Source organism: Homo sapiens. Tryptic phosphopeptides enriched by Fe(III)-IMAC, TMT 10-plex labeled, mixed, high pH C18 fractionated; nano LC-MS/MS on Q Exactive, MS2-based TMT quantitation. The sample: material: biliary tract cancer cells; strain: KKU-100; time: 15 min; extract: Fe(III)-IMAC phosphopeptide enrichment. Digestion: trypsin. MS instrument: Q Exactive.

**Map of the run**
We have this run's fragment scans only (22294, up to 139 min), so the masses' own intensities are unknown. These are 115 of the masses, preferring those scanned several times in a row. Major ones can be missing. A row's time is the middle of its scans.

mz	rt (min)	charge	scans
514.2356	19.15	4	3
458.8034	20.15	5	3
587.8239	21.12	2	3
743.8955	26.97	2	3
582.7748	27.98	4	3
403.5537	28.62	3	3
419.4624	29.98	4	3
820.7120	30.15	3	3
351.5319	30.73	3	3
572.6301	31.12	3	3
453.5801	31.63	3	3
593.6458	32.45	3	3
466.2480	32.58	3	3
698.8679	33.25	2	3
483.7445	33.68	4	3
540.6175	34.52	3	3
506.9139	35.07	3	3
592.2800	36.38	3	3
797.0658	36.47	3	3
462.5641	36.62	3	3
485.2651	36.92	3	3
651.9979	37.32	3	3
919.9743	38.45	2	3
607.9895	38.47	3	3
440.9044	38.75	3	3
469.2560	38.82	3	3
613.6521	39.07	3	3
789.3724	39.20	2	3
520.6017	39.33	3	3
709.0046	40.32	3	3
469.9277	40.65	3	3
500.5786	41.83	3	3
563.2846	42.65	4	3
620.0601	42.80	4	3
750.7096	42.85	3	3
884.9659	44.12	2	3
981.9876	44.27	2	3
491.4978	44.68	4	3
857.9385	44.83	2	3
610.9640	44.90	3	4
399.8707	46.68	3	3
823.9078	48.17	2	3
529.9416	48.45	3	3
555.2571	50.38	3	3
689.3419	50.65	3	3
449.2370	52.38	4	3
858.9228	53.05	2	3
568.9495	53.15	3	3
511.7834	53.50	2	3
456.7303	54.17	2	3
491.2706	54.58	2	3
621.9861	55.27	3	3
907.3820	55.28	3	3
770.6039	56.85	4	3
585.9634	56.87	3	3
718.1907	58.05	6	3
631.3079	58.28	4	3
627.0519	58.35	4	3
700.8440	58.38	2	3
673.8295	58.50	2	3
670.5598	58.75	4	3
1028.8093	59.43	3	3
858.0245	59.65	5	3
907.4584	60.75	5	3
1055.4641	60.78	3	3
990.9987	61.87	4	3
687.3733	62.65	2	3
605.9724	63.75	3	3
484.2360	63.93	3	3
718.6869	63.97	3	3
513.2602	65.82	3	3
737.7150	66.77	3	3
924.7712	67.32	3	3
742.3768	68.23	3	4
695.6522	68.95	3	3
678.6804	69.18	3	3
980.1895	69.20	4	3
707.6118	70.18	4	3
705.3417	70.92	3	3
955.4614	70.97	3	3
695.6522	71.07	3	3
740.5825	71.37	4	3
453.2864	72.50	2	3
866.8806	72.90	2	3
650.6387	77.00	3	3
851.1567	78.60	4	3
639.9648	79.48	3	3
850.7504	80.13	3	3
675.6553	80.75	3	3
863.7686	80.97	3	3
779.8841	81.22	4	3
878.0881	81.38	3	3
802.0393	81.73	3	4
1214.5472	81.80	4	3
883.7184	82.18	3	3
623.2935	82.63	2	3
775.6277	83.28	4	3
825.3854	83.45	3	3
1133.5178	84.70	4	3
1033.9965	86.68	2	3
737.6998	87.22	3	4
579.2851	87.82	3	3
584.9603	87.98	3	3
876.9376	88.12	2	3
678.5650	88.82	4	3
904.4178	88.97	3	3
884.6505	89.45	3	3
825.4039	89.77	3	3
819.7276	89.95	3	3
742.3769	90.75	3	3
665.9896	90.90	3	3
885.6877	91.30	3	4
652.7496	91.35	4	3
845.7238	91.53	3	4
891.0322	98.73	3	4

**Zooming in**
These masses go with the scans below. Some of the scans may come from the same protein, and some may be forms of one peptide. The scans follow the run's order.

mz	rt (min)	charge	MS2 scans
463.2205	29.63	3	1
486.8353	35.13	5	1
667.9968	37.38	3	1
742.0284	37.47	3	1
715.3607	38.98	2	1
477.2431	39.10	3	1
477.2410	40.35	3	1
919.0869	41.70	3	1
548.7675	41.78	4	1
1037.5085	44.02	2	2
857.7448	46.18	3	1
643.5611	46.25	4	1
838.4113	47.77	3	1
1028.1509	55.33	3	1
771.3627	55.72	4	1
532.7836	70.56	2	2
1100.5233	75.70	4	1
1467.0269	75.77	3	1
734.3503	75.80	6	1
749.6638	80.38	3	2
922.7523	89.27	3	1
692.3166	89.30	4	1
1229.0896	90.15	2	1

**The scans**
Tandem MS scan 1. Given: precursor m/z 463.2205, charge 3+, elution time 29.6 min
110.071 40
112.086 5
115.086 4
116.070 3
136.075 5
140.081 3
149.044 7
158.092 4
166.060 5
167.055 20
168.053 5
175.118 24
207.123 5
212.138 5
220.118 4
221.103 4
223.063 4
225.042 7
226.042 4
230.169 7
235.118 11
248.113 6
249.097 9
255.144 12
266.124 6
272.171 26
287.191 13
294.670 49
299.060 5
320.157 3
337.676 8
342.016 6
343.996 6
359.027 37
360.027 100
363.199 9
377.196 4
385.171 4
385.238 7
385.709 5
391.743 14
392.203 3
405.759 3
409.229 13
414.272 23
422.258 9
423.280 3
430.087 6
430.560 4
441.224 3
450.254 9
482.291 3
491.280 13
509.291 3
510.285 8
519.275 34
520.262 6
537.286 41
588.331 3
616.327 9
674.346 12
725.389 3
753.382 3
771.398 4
Fragment annotation:
mz,ion
175.118,y1+ +R
272.171,y2+ +P
409.229,y3+ +H
537.286,y4+ +Q
674.346,y5+ +H
337.676,y5++
771.398,y6+ +P
287.191,b1+ +[TMT6plex]-G
450.254,b2+ +Y
158.092,y1-NH3+
255.144,y2-NH3+
392.203,y3-NH3+
520.262,y4-NH3+
519.275,b3-H3PO4+
616.327,b4-H3PO4+
753.382,b5-H3PO4+
377.196,b5-H3PO4++
441.224,b6-H3PO4++
422.258,a2+
430.560,parent-H3PO4+++
110.071,imm H
112.086,imm R-NH3
136.075,imm Y
230.169,tag ion
Likeliest peptide: [TMT6plex]-GYS[Phospho]PHQHPR
Estimated probability: 0.99

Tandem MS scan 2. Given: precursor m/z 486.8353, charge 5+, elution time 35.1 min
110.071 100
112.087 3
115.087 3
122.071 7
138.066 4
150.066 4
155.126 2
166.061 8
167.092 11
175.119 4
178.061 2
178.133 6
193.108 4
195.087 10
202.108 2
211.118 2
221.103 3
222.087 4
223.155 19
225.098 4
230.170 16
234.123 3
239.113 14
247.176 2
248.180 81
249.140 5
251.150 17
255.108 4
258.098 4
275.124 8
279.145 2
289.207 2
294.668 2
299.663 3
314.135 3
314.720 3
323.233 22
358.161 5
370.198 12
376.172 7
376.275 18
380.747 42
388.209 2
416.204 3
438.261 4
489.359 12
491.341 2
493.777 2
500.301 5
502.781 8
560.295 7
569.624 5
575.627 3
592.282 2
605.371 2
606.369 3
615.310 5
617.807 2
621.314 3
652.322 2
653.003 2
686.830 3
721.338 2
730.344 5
Fragment annotation:
mz,ion
376.275,y1+ +K[TMT6plex]
489.359,y2+ +L
323.233,y3++ +R
380.747,y4++ +D
438.261,y5++ +D
502.781,y6++ +E
560.295,y7++ +D
617.807,y8++ +D
314.720,y3-NH3++
493.777,y6-H2O++
652.322,y9-H3PO4++
388.209,int. HHL
110.071,imm H
112.087,imm R-NH3
230.170,tag ion
Likeliest peptide: [TMT6plex]-THHLHSSS[Phospho]DDEDDRLK[TMT6plex]
Estimated probability: 0.45
Also possible: [TMT6plex]-T[Phospho]HHLHSSSDDEDDRLK[TMT6plex] [0.20]; [TMT6plex]-THHLHS[Phospho]SSDDEDDRLK[TMT6plex] [0.20]; [TMT6plex]-THHLHSS[Phospho]SDDEDDRLK[TMT6plex] [0.10]
The peaks do not settle the modification site.

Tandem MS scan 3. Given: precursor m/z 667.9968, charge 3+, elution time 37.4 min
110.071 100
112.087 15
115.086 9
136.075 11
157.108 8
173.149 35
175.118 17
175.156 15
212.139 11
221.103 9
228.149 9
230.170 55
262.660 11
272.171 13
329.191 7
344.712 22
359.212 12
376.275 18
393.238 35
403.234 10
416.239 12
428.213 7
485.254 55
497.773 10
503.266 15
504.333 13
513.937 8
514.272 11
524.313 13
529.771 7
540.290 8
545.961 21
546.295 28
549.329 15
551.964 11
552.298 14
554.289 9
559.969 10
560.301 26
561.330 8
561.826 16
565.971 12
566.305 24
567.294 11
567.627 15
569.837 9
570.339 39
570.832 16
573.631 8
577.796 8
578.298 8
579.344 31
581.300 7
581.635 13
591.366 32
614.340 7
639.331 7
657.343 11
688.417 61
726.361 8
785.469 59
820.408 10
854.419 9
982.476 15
Fragment annotation:
mz,ion
376.275,y1+ +K[TMT6plex]
504.333,y2+ +Q
591.366,y3+ +S
688.417,y4+ +P
344.712,y4++
785.469,y5+ +P
393.238,y5++
359.212,b1+ +[TMT6plex]-E
503.266,b3+ +GS
657.343,b5+ +PG
485.254,b3-H2O+
639.331,b5-H2O+
726.361,b6-H3PO4+
854.419,b7-H3PO4+
982.476,b8-H3PO4+
110.071,imm H
230.170,tag ion
Likeliest peptide: [TMT6plex]-EGSPGS[Phospho]QQHPPSQK[TMT6plex]
Estimated probability: 0.90
Also possible: [TMT6plex]-EGS[Phospho]PGSQQHPPSQK[TMT6plex] [0.10]
The peaks do not settle the modification site.

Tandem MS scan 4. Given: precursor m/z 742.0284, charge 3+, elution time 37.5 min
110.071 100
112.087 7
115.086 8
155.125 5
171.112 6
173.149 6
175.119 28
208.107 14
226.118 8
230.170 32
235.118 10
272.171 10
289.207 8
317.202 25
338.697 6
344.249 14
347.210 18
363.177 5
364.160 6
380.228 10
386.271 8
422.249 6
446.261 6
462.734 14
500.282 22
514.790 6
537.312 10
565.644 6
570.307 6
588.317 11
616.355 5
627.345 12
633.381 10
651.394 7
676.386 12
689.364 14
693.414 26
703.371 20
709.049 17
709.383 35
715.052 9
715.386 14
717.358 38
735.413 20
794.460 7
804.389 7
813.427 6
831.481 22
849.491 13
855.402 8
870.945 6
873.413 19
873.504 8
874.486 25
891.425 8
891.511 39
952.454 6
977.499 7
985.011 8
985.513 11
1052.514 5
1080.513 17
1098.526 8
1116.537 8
Fragment annotation:
mz,ion
175.119,y1+ +R
272.171,y2+ +P
693.414,y6+
347.210,y6++
794.460,y7+ +T
891.511,y8+ +P
446.261,y8++
514.790,y9++ +H
627.345,y11++ +PQ
317.202,b1+ +[TMT6plex]-S
588.317,b4+ +PSS
717.358,b5+ +E
804.389,b6+ +S
676.386,y6-NH3+
338.697,y6-NH3++
873.504,y8-H2O+
874.486,y8-NH3+
570.307,b4-H2O+
873.413,b7-H3PO4+
1098.526,b9-H3PO4+
289.207,a1+
689.364,a5+
226.118,int. PQ
235.118,int. HP
363.177,int. PQH
422.249,int. PPAR
110.071,imm H
112.087,imm R-NH3
230.170,tag ion
Likeliest peptide: [TMT6plex]-SPSSESS[Phospho]PQHPTPPARPR
Estimated probability: 0.98

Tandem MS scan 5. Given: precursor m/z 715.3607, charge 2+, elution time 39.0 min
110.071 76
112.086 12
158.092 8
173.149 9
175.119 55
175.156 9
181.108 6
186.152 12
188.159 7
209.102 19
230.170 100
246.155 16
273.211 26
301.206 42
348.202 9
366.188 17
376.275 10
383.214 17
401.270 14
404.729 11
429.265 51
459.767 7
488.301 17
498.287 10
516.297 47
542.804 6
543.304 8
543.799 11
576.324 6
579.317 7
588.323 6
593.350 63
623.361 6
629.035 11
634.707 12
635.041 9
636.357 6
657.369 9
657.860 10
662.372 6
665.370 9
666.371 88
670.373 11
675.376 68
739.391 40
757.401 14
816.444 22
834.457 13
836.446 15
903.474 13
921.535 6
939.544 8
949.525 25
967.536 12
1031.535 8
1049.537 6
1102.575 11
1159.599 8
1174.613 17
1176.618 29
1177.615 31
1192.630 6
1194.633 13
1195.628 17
Fragment annotation:
mz,ion
175.119,y1+ +R
246.155,y2+ +A
383.214,y3+ +H
593.350,y5+ +PL
301.206,b1+ +[TMT6plex]-A
429.265,b2+ +Q
516.297,b3+ +S
670.373,b5+ +PG
158.092,y1-NH3+
366.188,y3-NH3+
576.324,y5-NH3+
662.372,y6-H3PO4+
816.444,y8-H3PO4+
903.474,y9-H3PO4+
1031.535,y10-H3PO4+
498.287,b3-H2O+
739.391,b6-H3PO4+
836.446,b7-H3PO4+
949.525,b8-H3PO4+
543.799,b9-H3PO4++
579.317,b10-H3PO4++
273.211,a1+
401.270,a2+
488.301,a3+
666.371,parent-H3PO4++
181.108,int. HA-CO
209.102,int. HA
348.202,int. PLH
110.071,imm H
112.086,imm R-NH3
230.170,tag ion
Likeliest peptide: [TMT6plex]-AQSPGS[Phospho]PLHAR
Estimated probability: 0.99

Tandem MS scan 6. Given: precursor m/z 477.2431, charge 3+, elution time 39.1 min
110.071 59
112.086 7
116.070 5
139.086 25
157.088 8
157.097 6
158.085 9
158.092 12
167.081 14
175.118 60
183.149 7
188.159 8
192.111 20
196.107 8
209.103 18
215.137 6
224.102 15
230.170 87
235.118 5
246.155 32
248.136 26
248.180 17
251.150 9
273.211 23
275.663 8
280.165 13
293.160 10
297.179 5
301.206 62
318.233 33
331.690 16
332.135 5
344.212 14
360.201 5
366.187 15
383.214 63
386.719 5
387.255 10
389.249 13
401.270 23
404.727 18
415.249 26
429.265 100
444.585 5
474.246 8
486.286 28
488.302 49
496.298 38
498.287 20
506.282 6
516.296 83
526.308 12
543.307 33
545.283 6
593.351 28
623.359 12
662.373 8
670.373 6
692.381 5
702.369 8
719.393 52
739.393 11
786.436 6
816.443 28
Same neutral mass as scan 5, at another charge and at about the same time. Recurring here: that scan's b1+, b2+, b3+, b5+, y1+, y2+, y3+ and y5+.
Fragment annotation:
mz,ion
175.118,y1+ +R
246.155,y2+ +A
383.214,y3+ +H
192.111,y3++
496.298,y4+ +L
593.351,y5+ +P
297.179,y5++
301.206,b1+ +[TMT6plex]-A
429.265,b2+ +Q
516.296,b3+ +S
670.373,b5+ +PG
158.092,y1-NH3+
366.187,y3-NH3+
662.373,y6-H3PO4+
331.690,y6-H3PO4++
719.393,y7-H3PO4+
360.201,y7-H3PO4++
816.443,y8-H3PO4+
498.287,b3-H2O+
739.393,b6-H3PO4+
273.211,a1+
401.270,a2+
488.302,a3+
444.585,parent-H3PO4+++
209.103,int. HA
251.150,int. LH
110.071,imm H
112.086,imm R-NH3
230.170,tag ion
Likeliest peptide: [TMT6plex]-AQSPGS[Phospho]PLHAR
Estimated probability: 0.99

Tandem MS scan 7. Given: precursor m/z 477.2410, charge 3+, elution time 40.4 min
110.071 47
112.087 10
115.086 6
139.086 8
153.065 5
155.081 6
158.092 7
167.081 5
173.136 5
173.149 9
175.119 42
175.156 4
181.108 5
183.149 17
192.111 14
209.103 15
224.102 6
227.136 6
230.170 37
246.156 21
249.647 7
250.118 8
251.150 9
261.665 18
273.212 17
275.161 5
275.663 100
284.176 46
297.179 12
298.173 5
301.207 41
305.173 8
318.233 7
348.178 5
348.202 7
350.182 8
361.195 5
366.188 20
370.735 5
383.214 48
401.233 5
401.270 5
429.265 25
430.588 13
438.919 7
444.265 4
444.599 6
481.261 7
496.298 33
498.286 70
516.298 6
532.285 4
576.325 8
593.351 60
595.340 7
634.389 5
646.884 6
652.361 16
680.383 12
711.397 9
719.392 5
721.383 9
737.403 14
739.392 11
Same neutral mass as scan 5, in a different charge state. A modification may sit on another residue here, which would move the fragments between the two sites. Shared peaks include scan 5's b1+, b2+, y1+, y2+, y3+ and y5+.
Fragment annotation:
mz,ion
175.119,y1+ +R
246.156,y2+ +A
383.214,y3+ +H
192.111,y3++
496.298,y4+ +L
593.351,y5+ +P
297.179,y5++
680.383,y6+ +S
737.403,y7+ +G
301.207,b1+ +[TMT6plex]-A
429.265,b2+ +Q
158.092,y1-NH3+
366.188,y3-NH3+
576.325,y5-NH3+
719.392,y7-H2O+
498.286,b3-H3PO4+
595.340,b4-H3PO4+
652.361,b5-H3PO4+
739.392,b6-H3PO4+
273.212,a1+
401.270,a2+
155.081,int. PG
181.108,int. HA-CO
209.103,int. HA
251.150,int. LH
298.173,int. SPL
348.202,int. PLH
110.071,imm H
112.087,imm R-NH3
230.170,tag ion
Likeliest peptide: [TMT6plex]-AQS[Phospho]PGSPLHAR
Estimated probability: 0.99

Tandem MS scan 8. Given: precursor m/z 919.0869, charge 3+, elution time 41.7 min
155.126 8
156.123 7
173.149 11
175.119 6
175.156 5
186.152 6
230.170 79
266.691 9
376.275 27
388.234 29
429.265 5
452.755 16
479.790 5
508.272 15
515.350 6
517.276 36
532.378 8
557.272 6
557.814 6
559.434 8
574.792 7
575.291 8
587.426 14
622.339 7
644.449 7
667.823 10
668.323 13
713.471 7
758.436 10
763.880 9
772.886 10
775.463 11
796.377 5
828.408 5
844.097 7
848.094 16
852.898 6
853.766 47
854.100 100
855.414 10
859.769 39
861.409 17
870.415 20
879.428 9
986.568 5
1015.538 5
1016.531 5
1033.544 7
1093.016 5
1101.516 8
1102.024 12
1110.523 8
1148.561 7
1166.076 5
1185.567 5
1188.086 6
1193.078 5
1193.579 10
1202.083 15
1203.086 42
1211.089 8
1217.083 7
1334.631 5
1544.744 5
Fragment annotation:
mz,ion
376.275,y1+ +K[TMT6plex]
532.378,y2+ +R
266.691,y2++
775.463,y5+ +GGE
388.234,y5++
452.755,y6++ +E
1033.544,y7+ +E
517.276,y7++
1148.561,y8+ +D
574.792,y8++
1334.631,y10+ +GE
667.823,y10++
796.377,y12++ +QE
587.426,b1+ +[TMT6plex]-K[TMT6plex]
644.449,b2+ +G
515.350,y2-NH3+
758.436,y5-NH3+
1015.538,y7-H2O+
1016.531,y7-NH3+
508.272,y7-H2O++
713.471,b3-H3PO4+
559.434,a1+
230.170,tag ion
575.291,y8++ isotope
668.323,y10++ isotope
Likeliest peptide: [TMT6plex]-K[TMT6plex]GS[Phospho]GS[Phospho]EQEGEDEEGGERK[TMT6plex]
Estimated probability: 0.99

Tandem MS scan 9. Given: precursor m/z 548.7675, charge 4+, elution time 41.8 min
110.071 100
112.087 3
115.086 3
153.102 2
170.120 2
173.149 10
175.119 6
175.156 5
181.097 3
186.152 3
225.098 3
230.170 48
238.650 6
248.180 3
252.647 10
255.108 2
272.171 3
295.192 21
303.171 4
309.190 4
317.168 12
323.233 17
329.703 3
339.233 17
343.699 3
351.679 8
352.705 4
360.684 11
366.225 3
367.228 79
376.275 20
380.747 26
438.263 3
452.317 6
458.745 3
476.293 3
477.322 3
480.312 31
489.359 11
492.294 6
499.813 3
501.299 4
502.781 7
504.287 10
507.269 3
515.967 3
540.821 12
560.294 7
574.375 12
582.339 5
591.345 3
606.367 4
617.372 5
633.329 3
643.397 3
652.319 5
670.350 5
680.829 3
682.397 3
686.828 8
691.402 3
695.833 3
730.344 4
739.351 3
Fragment annotation:
mz,ion
376.275,y1+ +K[TMT6plex]
489.359,y2+ +L
323.233,y3++ +R
380.747,y4++ +D
438.263,y5++ +D
502.781,y6++ +E
560.294,y7++ +D
367.228,b1+ +[TMT6plex]-H
480.312,b2+ +L
617.372,b3+ +H
309.190,b3++
352.705,b4++ +S
652.319,y9-H3PO4++
695.833,y10-H3PO4++
739.351,y11-H3PO4++
343.699,b4-H2O++
339.233,a1+
452.317,a2+
225.098,int. HS
110.071,imm H
112.087,imm R-NH3
230.170,tag ion
Likeliest peptide: [TMT6plex]-HLHSSS[Phospho]DDEDDRLK[TMT6plex]
Estimated probability: 0.75
Also possible: [TMT6plex]-HLHSS[Phospho]SDDEDDRLK[TMT6plex] [0.15]
The peaks do not settle the modification site.

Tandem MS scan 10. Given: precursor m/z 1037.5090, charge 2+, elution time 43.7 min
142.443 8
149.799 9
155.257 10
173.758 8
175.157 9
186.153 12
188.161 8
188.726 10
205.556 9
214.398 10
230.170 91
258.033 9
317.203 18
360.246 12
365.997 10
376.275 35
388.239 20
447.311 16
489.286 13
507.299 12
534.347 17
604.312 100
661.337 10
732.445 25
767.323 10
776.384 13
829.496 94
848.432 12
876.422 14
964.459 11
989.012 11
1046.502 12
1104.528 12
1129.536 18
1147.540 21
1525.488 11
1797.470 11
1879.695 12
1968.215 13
Fragment annotation:
mz,ion
376.275,y1+ +K[TMT6plex]
447.311,y2+ +A
534.347,y3+ +S
732.445,y5+ +PT
829.496,y6+ +P
317.203,b1+ +[TMT6plex]-S
388.239,b2+ +A
489.286,b3+ +T
604.312,b4+ +D
661.337,b5+ +G
876.422,b7+ +NT
507.299,y8-H3PO4++
1046.502,b9-H2O+
1147.540,b10-H3PO4+
360.246,a2+
848.432,a7+
230.170,tag ion
Likeliest peptide: [TMT6plex]-SATDGNTSTT[Phospho]PPTSAK[TMT6plex]
Estimated probability: 0.45
Also possible: [TMT6plex]-SATDGNTST[Phospho]TPPTSAK[TMT6plex] [0.30]; [TMT6plex]-SATDGNTS[Phospho]TTPPTSAK[TMT6plex] [0.20]
The peaks do not settle the modification site.

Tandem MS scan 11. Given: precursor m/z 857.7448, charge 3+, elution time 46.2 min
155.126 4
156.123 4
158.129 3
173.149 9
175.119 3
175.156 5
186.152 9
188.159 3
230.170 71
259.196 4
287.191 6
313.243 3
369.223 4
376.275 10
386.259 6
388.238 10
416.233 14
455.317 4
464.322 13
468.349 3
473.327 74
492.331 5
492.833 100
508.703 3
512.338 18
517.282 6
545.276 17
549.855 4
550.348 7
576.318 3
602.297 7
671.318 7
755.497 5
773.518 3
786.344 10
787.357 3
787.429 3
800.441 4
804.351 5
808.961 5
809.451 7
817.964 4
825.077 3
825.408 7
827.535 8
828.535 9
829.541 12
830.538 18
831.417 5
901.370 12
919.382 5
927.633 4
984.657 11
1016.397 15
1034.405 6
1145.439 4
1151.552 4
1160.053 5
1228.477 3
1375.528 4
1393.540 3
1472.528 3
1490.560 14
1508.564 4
Fragment annotation:
mz,ion
376.275,y1+ +K[TMT6plex]
473.327,y2+ +P
927.633,y4+ +PK[TMT6plex]
464.322,y4++
984.657,y5+ +G
492.833,y5++
549.855,y6++ +N
287.191,b1+ +[TMT6plex]-G
416.233,b2+ +E
545.276,b3+ +E
602.297,b4+ +G
455.317,y2-H2O+
671.318,b5-H3PO4+
786.344,b6-H3PO4+
901.370,b7-H3PO4+
1016.397,b8-H3PO4+
1145.439,b9-H3PO4+
1375.528,b11-H3PO4+
259.196,a1+
388.238,a2+
517.282,a3+
825.077,parent-H3PO4+++
512.338,int. GPK[TMT6plex]
230.170,tag ion
825.408,parent-H3PO4+++ isotope
Likeliest peptide: [TMT6plex]-GEEGS[Phospho]DDDETENGPK[TMT6plex]PK[TMT6plex]
Estimated probability: 0.65
Also possible: [TMT6plex]-GEEGSDDDET[Phospho]ENGPK[TMT6plex]PK[TMT6plex] [0.35]
The peaks do not settle the modification site.

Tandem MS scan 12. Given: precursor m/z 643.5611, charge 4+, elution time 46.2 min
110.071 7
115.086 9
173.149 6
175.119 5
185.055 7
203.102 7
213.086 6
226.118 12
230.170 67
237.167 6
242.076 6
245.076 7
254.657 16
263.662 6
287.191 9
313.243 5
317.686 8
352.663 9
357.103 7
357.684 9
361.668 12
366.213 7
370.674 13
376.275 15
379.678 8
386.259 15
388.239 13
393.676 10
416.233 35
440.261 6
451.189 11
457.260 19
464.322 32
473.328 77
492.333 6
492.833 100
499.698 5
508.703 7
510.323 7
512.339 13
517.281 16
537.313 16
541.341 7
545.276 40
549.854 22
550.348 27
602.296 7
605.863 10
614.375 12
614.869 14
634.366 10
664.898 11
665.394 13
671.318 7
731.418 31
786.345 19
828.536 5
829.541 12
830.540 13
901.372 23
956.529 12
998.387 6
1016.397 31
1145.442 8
Fragment annotation:
mz,ion
376.275,y1+ +K[TMT6plex]
473.328,y2+ +P
237.167,y2++
464.322,y4++ +PK[TMT6plex]
492.833,y5++ +G
549.854,y6++ +N
614.375,y7++ +E
664.898,y8++ +T
287.191,b1+ +[TMT6plex]-G
416.233,b2+ +E
545.276,b3+ +E
602.296,b4+ +G
541.341,y6-NH3++
605.863,y7-NH3++
671.318,b5-H3PO4+
786.345,b6-H3PO4+
901.372,b7-H3PO4+
1016.397,b8-H3PO4+
1145.442,b9-H3PO4+
388.239,a2+
517.281,a3+
245.076,int. DE
512.339,int. GPK[TMT6plex]
230.170,tag ion
665.394,y8++ isotope
Likeliest peptide: [TMT6plex]-GEEGS[Phospho]DDDETENGPK[TMT6plex]PK[TMT6plex]
Estimated probability: 0.90

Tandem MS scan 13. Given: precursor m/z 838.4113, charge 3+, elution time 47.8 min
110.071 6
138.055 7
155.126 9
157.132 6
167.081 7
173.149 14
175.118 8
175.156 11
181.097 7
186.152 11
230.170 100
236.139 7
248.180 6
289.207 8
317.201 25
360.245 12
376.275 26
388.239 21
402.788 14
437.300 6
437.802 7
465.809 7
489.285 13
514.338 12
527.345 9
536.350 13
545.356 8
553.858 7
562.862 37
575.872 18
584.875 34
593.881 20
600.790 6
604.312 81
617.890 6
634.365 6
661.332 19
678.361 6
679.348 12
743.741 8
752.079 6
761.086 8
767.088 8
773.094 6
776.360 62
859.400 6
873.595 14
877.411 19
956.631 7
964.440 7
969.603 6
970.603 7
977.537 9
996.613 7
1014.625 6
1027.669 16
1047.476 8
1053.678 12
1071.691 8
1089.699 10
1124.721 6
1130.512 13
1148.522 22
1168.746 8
Fragment annotation:
mz,ion
376.275,y1+ +K[TMT6plex]
402.788,y3++ +AK[TMT6plex]
1089.699,y6+ +PTS
545.356,y6++
593.881,y7++ +P
317.201,b1+ +[TMT6plex]-S
388.239,b2+ +A
489.285,b3+ +T
604.312,b4+ +D
661.332,b5+ +G
776.360,b6+ +N[Deamidated]
873.595,y4-H2O+
437.300,y4-H2O++
1071.691,y6-H2O+
536.350,y6-H2O++
1168.746,y7-H2O+
584.875,y7-H2O++
859.400,b7-H3PO4+
289.207,a1+
360.245,a2+
230.170,tag ion
437.802,y4-H2O++ isotope
Likeliest peptide: [TMT6plex]-SATDGN[Deamidated]T[Phospho]S[Phospho]TTPPTSAK[TMT6plex]K[TMT6plex] as its M+1 isotope
Estimated probability: 0.60
Also possible: [TMT6plex]-SATDGNTSTT[Phospho]PPTS[Phospho]AK[TMT6plex]K[TMT6plex] as its M+2 isotope [0.20]; something else [0.20]

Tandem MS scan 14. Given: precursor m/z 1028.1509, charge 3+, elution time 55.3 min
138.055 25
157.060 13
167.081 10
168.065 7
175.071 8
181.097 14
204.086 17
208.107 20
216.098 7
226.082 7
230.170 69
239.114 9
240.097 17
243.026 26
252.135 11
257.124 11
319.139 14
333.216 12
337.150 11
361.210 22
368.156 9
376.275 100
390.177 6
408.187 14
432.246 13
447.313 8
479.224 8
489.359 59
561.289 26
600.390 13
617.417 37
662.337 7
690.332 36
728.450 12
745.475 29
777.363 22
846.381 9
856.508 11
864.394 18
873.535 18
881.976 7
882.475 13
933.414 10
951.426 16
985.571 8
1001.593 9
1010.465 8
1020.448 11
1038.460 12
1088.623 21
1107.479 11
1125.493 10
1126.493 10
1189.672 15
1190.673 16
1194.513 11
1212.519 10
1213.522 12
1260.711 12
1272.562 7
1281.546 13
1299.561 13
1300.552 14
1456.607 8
Fragment annotation:
mz,ion
376.275,y1+ +K[TMT6plex]
489.359,y2+ +L
617.417,y3+ +Q
745.475,y4+ +Q
873.535,y5+ +Q
1001.593,y6+ +Q
1088.623,y7+ +S
1189.672,y8+ +T
1260.711,y9+ +A
361.210,b1+ +[TMT6plex]-M
432.246,b2+ +A
561.289,b3+ +E
690.332,b4+ +E
777.363,b5+ +S
864.394,b6+ +S
951.426,b7+ +S
1038.460,b8+ +S
1125.493,b9+ +S
1212.519,b10+ +S
1299.561,b11+ +S
600.390,y3-NH3+
728.450,y4-NH3+
856.508,y5-NH3+
846.381,b6-H2O+
933.414,b7-H2O+
1020.448,b8-H2O+
1107.479,b9-H2O+
1194.513,b10-H2O+
1281.546,b11-H2O+
333.216,a1+
662.337,a4+
1010.465,a8+
157.060,int. SS-H2O
175.071,int. SS
216.098,int. SQ
257.124,int. QQ
230.170,tag ion
1126.493,b9+ isotope
1190.673,y8+ isotope
1213.522,b10+ isotope
Likeliest peptide: [TMT6plex]-MAEESSSSSSSSS[Phospho]PTAATSQQQQLK[TMT6plex]
Estimated probability: 0.75
Also possible: [TMT6plex]-MAEESSSSSSSSSPT[Phospho]AATSQQQQLK[TMT6plex] [0.10]; [TMT6plex]-MAEESSSSSSSS[Phospho]SPTAATSQQQQLK[TMT6plex] [0.05]
The peaks do not settle the modification site.

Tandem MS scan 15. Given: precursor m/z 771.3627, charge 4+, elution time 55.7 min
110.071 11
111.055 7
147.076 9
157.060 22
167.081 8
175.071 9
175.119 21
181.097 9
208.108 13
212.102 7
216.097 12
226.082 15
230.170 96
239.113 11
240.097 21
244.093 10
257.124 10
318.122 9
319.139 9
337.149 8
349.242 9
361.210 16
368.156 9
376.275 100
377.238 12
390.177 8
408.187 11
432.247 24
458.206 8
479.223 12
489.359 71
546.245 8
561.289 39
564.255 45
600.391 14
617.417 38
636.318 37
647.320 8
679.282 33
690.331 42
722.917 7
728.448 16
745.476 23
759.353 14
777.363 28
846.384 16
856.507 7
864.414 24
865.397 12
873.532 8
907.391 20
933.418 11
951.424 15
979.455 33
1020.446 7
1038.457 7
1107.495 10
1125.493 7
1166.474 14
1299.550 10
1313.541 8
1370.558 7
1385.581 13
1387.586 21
Fragment annotation:
mz,ion
376.275,y1+ +K[TMT6plex]
489.359,y2+ +L
617.417,y3+ +Q
745.476,y4+ +Q
873.532,y5+ +Q
361.210,b1+ +[TMT6plex]-M
432.247,b2+ +A
561.289,b3+ +E
690.331,b4+ +E
777.363,b5+ +S
951.424,b7+ +SS
1038.457,b8+ +S
1125.493,b9+ +S
1299.550,b11+ +SS
600.391,y3-NH3+
728.448,y4-NH3+
856.507,y5-NH3+
759.353,b5-H2O+
846.384,b6-H2O+
933.418,b7-H2O+
1020.446,b8-H2O+
147.076,int. SS-CO
157.060,int. SS-H2O
175.071,int. SS
216.097,int. SQ
257.124,int. QQ
230.170,tag ion
Likeliest peptide: [TMT6plex]-MAEESSSSSSSSS[Phospho]PTAATSQQQQLK[TMT6plex]
Estimated probability: 0.45
Also possible: [TMT6plex]-MAEESSSSSSSSSPTAATS[Phospho]QQQQLK[TMT6plex] [0.15]; [TMT6plex]-MAEESSSSSSSSSPTAAT[Phospho]SQQQQLK[TMT6plex] [0.15]; [TMT6plex]-MAEESSSSSSSS[Phospho]SPTAATSQQQQLK[TMT6plex] [0.10]; something else [0.15]
The peaks do not settle the modification site.

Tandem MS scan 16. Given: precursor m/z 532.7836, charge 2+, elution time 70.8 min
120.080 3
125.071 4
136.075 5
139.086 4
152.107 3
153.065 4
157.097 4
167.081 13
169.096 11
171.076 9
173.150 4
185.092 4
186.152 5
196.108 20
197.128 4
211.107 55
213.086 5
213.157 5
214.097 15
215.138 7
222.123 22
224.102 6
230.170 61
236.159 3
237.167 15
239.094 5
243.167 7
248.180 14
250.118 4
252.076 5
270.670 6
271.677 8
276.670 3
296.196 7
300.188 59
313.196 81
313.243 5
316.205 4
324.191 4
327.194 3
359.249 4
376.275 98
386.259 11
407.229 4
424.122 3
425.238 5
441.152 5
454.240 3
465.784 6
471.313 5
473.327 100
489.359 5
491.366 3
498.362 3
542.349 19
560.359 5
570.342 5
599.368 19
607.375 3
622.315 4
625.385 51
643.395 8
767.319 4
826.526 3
Fragment annotation:
mz,ion
376.275,y1+ +K[TMT6plex]
489.359,y2+ +L
211.107,b2+ +[Acetyl]-PA
359.249,y1-NH3+
454.240,y6-H2O++
230.170,tag ion
Likeliest peptide: [Acetyl]-PAT[Phospho]PSLK[TMT6plex]
Estimated probability: 0.95

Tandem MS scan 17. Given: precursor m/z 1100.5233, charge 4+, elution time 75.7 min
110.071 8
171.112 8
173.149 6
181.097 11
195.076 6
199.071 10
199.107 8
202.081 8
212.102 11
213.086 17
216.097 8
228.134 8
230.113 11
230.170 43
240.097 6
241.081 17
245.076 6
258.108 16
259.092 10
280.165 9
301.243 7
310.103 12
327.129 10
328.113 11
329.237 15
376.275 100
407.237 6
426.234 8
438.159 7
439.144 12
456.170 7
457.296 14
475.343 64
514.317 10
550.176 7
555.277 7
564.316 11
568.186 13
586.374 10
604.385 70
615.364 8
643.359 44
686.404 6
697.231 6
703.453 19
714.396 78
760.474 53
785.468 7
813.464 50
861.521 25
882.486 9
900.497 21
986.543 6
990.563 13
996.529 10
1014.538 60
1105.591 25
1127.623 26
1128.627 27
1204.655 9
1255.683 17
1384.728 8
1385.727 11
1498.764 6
Fragment annotation:
mz,ion
376.275,y1+ +K[TMT6plex]
475.343,y2+ +V
604.385,y3+ +E
703.453,y4+ +V
760.474,y5+ +G
861.521,y6+ +T
990.563,y7+ +E
1105.591,y8+ +D
1204.655,y9+ +V
329.237,b1+ +[TMT6plex]-V
457.296,b2+ +Q
514.317,b3+ +G
643.359,b4+ +E
714.396,b5+ +A
813.464,b6+ +V
900.497,b7+ +S
1014.538,b8+ +N
1127.623,b9+ +I
1255.683,b10+ +Q
1384.728,b11+ +E
1498.764,b12+ +N
586.374,y3-H2O+
882.486,b7-H2O+
996.529,b8-H2O+
301.243,a1+
615.364,a4+
686.404,a5+
785.468,a6+
986.543,a8+
171.112,int. AV
181.097,int. PT-H2O
199.107,int. PT
202.081,int. SN
212.102,int. TQ-H2O
216.097,int. NT
228.134,int. NI
230.113,int. TQ
240.097,int. QE-H2O
241.081,int. EE-H2O
245.076,int. DE
258.108,int. QE
259.092,int. EE
426.234,int. PTVQ
555.277,int. PTVQE
230.170,tag ion
1128.627,b9+ isotope
1385.727,b11+ isotope
Likeliest peptide: [TMT6plex]-VQGEAVSNIQENTQT[Phospho]PTVQEESEEEEVDETGVEVK[TMT6plex]
Estimated probability: 0.55
Also possible: [TMT6plex]-VQGEAVSNIQENTQTPTVQEES[Phospho]EEEEVDETGVEVK[TMT6plex] [0.15]; [TMT6plex]-VQGEAVSNIQENT[Phospho]QTPTVQEESEEEEVDETGVEVK[TMT6plex] [0.15]; [TMT6plex]-VQGEAVSNIQENTQTPT[Phospho]VQEESEEEEVDETGVEVK[TMT6plex] [0.10]
The peaks do not settle the modification site.

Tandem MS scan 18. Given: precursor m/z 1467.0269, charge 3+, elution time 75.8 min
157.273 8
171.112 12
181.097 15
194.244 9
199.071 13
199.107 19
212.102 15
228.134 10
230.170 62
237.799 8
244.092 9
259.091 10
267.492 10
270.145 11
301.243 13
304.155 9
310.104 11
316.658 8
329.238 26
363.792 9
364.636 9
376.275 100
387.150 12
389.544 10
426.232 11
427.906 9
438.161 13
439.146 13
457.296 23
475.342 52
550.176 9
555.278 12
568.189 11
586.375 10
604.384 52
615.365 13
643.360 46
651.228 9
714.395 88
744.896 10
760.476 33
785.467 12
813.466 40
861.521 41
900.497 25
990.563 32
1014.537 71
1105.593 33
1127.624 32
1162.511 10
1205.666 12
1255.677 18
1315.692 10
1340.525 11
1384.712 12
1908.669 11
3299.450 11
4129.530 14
Fragment annotation:
mz,ion
376.275,y1+ +K[TMT6plex]
475.342,y2+ +V
604.384,y3+ +E
760.476,y5+ +GV
861.521,y6+ +T
990.563,y7+ +E
1105.593,y8+ +D
329.238,b1+ +[TMT6plex]-V
457.296,b2+ +Q
643.360,b4+ +GE
714.395,b5+ +A
813.466,b6+ +V
900.497,b7+ +S
1014.537,b8+ +N
1127.624,b9+ +I
1255.677,b10+ +Q
1384.712,b11+ +E
586.375,y3-H2O+
1315.692,y10-H2O+
301.243,a1+
615.365,a4+
785.467,a6+
171.112,int. AV
181.097,int. PT-H2O
199.107,int. PT
228.134,int. NI
244.092,int. EN
259.091,int. EE
387.150,int. QEE
426.232,int. PTVQ
555.278,int. PTVQE
230.170,tag ion
Likeliest peptide: [TMT6plex]-VQGEAVSNIQENTQT[Phospho]PTVQEESEEEEVDETGVEVK[TMT6plex]
Estimated probability: 0.55
Also possible: [TMT6plex]-VQGEAVSNIQENTQTPTVQEES[Phospho]EEEEVDETGVEVK[TMT6plex] [0.15]; [TMT6plex]-VQGEAVSNIQENT[Phospho]QTPTVQEESEEEEVDETGVEVK[TMT6plex] [0.15]; [TMT6plex]-VQGEAVSNIQENTQTPT[Phospho]VQEESEEEEVDETGVEVK[TMT6plex] [0.10]
The peaks do not settle the modification site.

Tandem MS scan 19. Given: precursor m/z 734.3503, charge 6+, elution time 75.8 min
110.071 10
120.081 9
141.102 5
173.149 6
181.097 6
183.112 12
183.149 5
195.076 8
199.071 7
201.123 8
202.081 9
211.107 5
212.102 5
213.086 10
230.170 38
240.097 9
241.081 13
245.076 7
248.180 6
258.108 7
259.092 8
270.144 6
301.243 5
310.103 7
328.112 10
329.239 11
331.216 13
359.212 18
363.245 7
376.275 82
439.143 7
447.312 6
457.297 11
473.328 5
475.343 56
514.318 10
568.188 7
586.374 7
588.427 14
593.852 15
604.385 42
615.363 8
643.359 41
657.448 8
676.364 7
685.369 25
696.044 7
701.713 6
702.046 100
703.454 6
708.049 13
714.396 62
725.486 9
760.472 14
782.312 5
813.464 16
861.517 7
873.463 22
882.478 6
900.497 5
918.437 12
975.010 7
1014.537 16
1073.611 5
Fragment annotation:
mz,ion
376.275,y1+ +K[TMT6plex]
475.343,y2+ +V
604.385,y3+ +E
703.454,y4+ +V
760.472,y5+ +G
861.517,y6+ +T
329.239,b1+ +[TMT6plex]-V
457.297,b2+ +Q
514.318,b3+ +G
643.359,b4+ +E
714.396,b5+ +A
813.464,b6+ +V
900.497,b7+ +S
1014.537,b8+ +N
586.374,y3-H2O+
882.478,b7-H2O+
301.243,a1+
615.363,a4+
183.112,int. TV-H2O
201.123,int. TV
202.081,int. SN
240.097,int. QE-H2O
241.081,int. EE-H2O
245.076,int. DE
258.108,int. QE
259.092,int. EE
230.170,tag ion
Likeliest peptide: [TMT6plex]-VQGEAVSNIQENTQT[Phospho]PTVQEESEEEEVDETGVEVK[TMT6plex] as its M+2 isotope
Estimated probability: 0.45
Also possible: [TMT6plex]-VQGEAVSNIQENT[Phospho]QTPTVQEESEEEEVDETGVEVK[TMT6plex] as its M+2 isotope [0.15]; [TMT6plex]-VQGEAVSNIQENTQTPTVQEES[Phospho]EEEEVDETGVEVK[TMT6plex] as its M+2 isotope [0.15]; [TMT6plex]-VQGEAVSNIQENTQTPT[Phospho]VQEESEEEEVDETGVEVK[TMT6plex] as its M+2 isotope [0.10]; something else [0.15]
The peaks do not settle the modification site.

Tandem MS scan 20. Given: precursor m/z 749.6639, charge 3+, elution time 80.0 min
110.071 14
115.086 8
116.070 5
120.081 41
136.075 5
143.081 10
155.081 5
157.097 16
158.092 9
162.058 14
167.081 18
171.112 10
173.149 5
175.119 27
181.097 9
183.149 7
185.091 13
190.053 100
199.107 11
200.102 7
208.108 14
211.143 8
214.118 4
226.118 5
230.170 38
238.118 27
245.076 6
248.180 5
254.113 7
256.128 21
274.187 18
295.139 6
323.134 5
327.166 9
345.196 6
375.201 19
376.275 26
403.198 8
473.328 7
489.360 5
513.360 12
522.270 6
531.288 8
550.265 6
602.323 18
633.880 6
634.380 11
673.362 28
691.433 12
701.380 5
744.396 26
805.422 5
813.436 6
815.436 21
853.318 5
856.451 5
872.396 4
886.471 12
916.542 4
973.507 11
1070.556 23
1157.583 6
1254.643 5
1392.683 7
Fragment annotation:
mz,ion
175.119,y1+ +R
274.187,y2+ +V
531.288,y4+ +QE
602.323,y5+ +A
673.362,y6+ +A
744.396,y7+ +A
815.436,y8+ +A
886.471,y9+ +A
973.507,y10+ +S
1070.556,y11+ +P
1157.583,y12+ +S
1254.643,y13+ +P
190.053,b1+ +[Acetyl]-M[Oxidation]
158.092,y1-NH3+
162.058,a1+
115.086,int. AA-CO
143.081,int. AA
157.097,int. PS-CO
167.081,int. PS-H2O
171.112,int. PT-CO
181.097,int. PT-H2O
185.091,int. PS
199.107,int. PT
200.102,int. AQ
214.118,int. AAA
238.118,int. PTG-H2O
256.128,int. PTG
327.166,int. PSAA
403.198,int. FPTG
120.081,imm F
Likeliest peptide: [Acetyl]-M[Oxidation]FPTGFSS[Phospho]PSPSAAAAAQEVR
Estimated probability: 0.65
Also possible: [Acetyl]-M[Oxidation]FPTGFS[Phospho]SPSPSAAAAAQEVR [0.20]; [Acetyl]-M[Oxidation]FPT[Phospho]GFSSPSPSAAAAAQEVR [0.10]
The peaks do not settle the modification site.

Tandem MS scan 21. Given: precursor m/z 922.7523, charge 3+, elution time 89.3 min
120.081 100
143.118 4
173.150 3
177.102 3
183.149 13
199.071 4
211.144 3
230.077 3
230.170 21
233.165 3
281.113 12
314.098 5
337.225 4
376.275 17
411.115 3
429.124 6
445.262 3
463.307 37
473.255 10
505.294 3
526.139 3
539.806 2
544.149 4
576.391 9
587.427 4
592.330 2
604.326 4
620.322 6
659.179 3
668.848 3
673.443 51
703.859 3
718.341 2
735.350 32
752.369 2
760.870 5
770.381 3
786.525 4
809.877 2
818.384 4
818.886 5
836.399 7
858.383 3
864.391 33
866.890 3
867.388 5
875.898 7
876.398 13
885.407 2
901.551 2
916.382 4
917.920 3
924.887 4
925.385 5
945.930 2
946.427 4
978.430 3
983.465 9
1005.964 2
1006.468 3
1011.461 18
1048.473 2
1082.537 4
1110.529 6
Fragment annotation:
mz,ion
376.275,y1+ +K[TMT6plex]
463.307,y2+ +S
576.391,y3+ +I
673.443,y4+ +P
337.225,y4++
786.525,y5+ +L
901.551,y6+ +D
473.255,b3+ +[TMT6plex]-GGE
620.322,b4+ +F
735.350,b5+ +D
864.391,b6+ +E
1011.461,b7+ +F
1110.529,b8+ +V
445.262,a3+
592.330,a4+
836.399,a6+
983.465,a7+
1082.537,a8+
183.149,int. LP-CO
211.144,int. LP
230.077,int. ND
120.081,imm F
230.170,tag ion
Likeliest peptide: [TMT6plex]-GGEFDEFVNDDT[Phospho]DDDLPISK[TMT6plex]
Estimated probability: 0.99

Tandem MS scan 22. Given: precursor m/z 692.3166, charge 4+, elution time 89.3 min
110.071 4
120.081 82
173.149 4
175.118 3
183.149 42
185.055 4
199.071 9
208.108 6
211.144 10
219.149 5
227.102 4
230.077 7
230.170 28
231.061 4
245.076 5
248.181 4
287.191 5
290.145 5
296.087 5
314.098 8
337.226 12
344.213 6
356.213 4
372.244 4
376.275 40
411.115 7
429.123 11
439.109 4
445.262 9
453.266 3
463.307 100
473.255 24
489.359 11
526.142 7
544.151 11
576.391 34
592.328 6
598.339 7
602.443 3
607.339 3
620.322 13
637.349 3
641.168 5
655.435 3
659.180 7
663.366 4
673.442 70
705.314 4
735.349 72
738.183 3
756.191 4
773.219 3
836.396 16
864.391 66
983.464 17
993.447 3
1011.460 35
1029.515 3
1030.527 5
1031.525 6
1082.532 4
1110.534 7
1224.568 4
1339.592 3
The same neutral mass as scan 21, in a different charge state and at about the same time. Shared peaks include that scan's b6+, b7+, b8+, y1+, y2+, y3+, y4+ and y4++.
Fragment annotation:
mz,ion
376.275,y1+ +K[TMT6plex]
463.307,y2+ +S
576.391,y3+ +I
673.442,y4+ +P
337.226,y4++
287.191,b1+ +[TMT6plex]-G
344.213,b2+ +G
473.255,b3+ +E
620.322,b4+ +F
735.349,b5+ +D
864.391,b6+ +E
1011.460,b7+ +F
1110.534,b8+ +V
1224.568,b9+ +N
1339.592,b10+ +D
655.435,y4-H2O+
993.447,b7-H2O+
445.262,a3+
592.328,a4+
836.396,a6+
983.464,a7+
1082.532,a8+
183.149,int. LP-CO
211.144,int. LP
230.077,int. ND
231.061,int. DD
245.076,int. DE
120.081,imm F
230.170,tag ion
Likeliest peptide: [TMT6plex]-GGEFDEFVNDDT[Phospho]DDDLPISK[TMT6plex]
Estimated probability: 0.99

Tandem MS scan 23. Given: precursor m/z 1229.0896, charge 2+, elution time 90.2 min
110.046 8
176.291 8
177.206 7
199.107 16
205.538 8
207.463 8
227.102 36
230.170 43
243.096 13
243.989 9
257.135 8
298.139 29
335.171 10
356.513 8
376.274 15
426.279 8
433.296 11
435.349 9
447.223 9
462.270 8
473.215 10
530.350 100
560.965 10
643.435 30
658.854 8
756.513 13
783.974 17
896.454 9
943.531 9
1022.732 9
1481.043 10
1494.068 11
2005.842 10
Fragment annotation: nothing assigned
Likeliest peptide: not identified

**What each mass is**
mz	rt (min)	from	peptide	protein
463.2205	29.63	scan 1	[TMT6plex]-GYS[Phospho]PHQHPR	SHROOM2
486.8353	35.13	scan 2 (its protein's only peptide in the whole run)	[TMT6plex]-THHLHSSS[Phospho]DDEDDRLK[TMT6plex] (site uncertain)	PPP6R1 (rests on one peptide)
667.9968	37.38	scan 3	[TMT6plex]-EGSPGS[Phospho]QQHPPSQK[TMT6plex] (site uncertain)	SHROOM2
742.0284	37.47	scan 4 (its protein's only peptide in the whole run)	[TMT6plex]-SPSSESS[Phospho]PQHPTPPARPR	MAP2K7 (rests on one peptide)
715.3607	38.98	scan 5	[TMT6plex]-AQSPGS[Phospho]PLHAR	SHROOM2
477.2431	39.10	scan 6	[TMT6plex]-AQSPGS[Phospho]PLHAR	SHROOM2
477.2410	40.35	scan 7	[TMT6plex]-AQS[Phospho]PGSPLHAR	SHROOM2
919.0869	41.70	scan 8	[TMT6plex]-K[TMT6plex]GS[Phospho]GS[Phospho]EQEGEDEEGGERK[TMT6plex]	CTR9
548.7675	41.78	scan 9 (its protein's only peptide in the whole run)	[TMT6plex]-HLHSSS[Phospho]DDEDDRLK[TMT6plex] (site uncertain)	PPP6R1 (rests on one peptide)
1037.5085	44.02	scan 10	[TMT6plex]-SATDGNTSTT[Phospho]PPTSAK[TMT6plex] (site uncertain)	CUL4B
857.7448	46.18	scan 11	[TMT6plex]-GEEGS[Phospho]DDDETENGPK[TMT6plex]PK[TMT6plex] (site uncertain)	CTR9
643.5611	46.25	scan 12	[TMT6plex]-GEEGS[Phospho]DDDETENGPK[TMT6plex]PK[TMT6plex]	CTR9
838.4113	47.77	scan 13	[TMT6plex]-SATDGN[Deamidated]T[Phospho]S[Phospho]TTPPTSAK[TMT6plex]K[TMT6plex] as its M+1 isotope (uncertain)	CUL4B, if the peptide is right
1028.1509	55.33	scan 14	[TMT6plex]-MAEESSSSSSSSS[Phospho]PTAATSQQQQLK[TMT6plex] (site uncertain)	CUL4B
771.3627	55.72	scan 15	[TMT6plex]-MAEESSSSSSSSS[Phospho]PTAATSQQQQLK[TMT6plex] (site uncertain)	CUL4B
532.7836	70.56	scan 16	[Acetyl]-PAT[Phospho]PSLK[TMT6plex]	NACA (or a close relative)
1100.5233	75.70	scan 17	[TMT6plex]-VQGEAVSNIQENTQT[Phospho]PTVQEESEEEEVDETGVEVK[TMT6plex] (site uncertain)	NACA
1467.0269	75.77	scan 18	[TMT6plex]-VQGEAVSNIQENTQT[Phospho]PTVQEESEEEEVDETGVEVK[TMT6plex] (site uncertain)	NACA
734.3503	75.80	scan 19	[TMT6plex]-VQGEAVSNIQENTQT[Phospho]PTVQEESEEEEVDETGVEVK[TMT6plex] as its M+2 isotope (only a guess)	NACA, if the peptide is right
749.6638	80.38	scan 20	[Acetyl]-M[Oxidation]FPTGFSS[Phospho]PSPSAAAAAQEVR (site uncertain)	a variant or close relative of CUL4B
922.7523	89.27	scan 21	[TMT6plex]-GGEFDEFVNDDT[Phospho]DDDLPISK[TMT6plex]	CTR9
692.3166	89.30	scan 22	[TMT6plex]-GGEFDEFVNDDT[Phospho]DDDLPISK[TMT6plex]	CTR9
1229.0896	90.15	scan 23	unassigned	-

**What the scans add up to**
- Scans 1, 3, 5, 6 and 7: 3 peptides of Protein Shroom2 (SHROOM2, Q13796). These scans cover residues 777-785, 972-985 and 1034-1044 of its 1616 residues.
- Scans 2 and 9: 2 peptides of Serine/threonine-protein phosphatase 6 regulatory subunit 1 (PPP6R1, Q9UPN7). These scans cover residues 524-539 of its 881 residues.
- Scans 8, 11, 12, 21 and 22: 3 peptides of RNA polymerase-associated protein CTR9 homolog (CTR9, Q6PD62). These scans cover residues 914-933, 939-956 and 966-982 of its 1173 residues.
- Scans 10, 14, 15 and 20: 3 peptides of Cullin-4B (CUL4B, Q13620) or of its close relatives. Scan 13 may belong here too.
- Scans 16, 17 and 18: 2 peptides of Nascent polypeptide-associated complex subunit alpha, muscle-specific form (NACA, E9PAV3). These scans cover residues 1071-1077 and 2008-2042 of its 2078 residues. 1 of the peptides could also come from a close relative. Scan 19 may belong here too.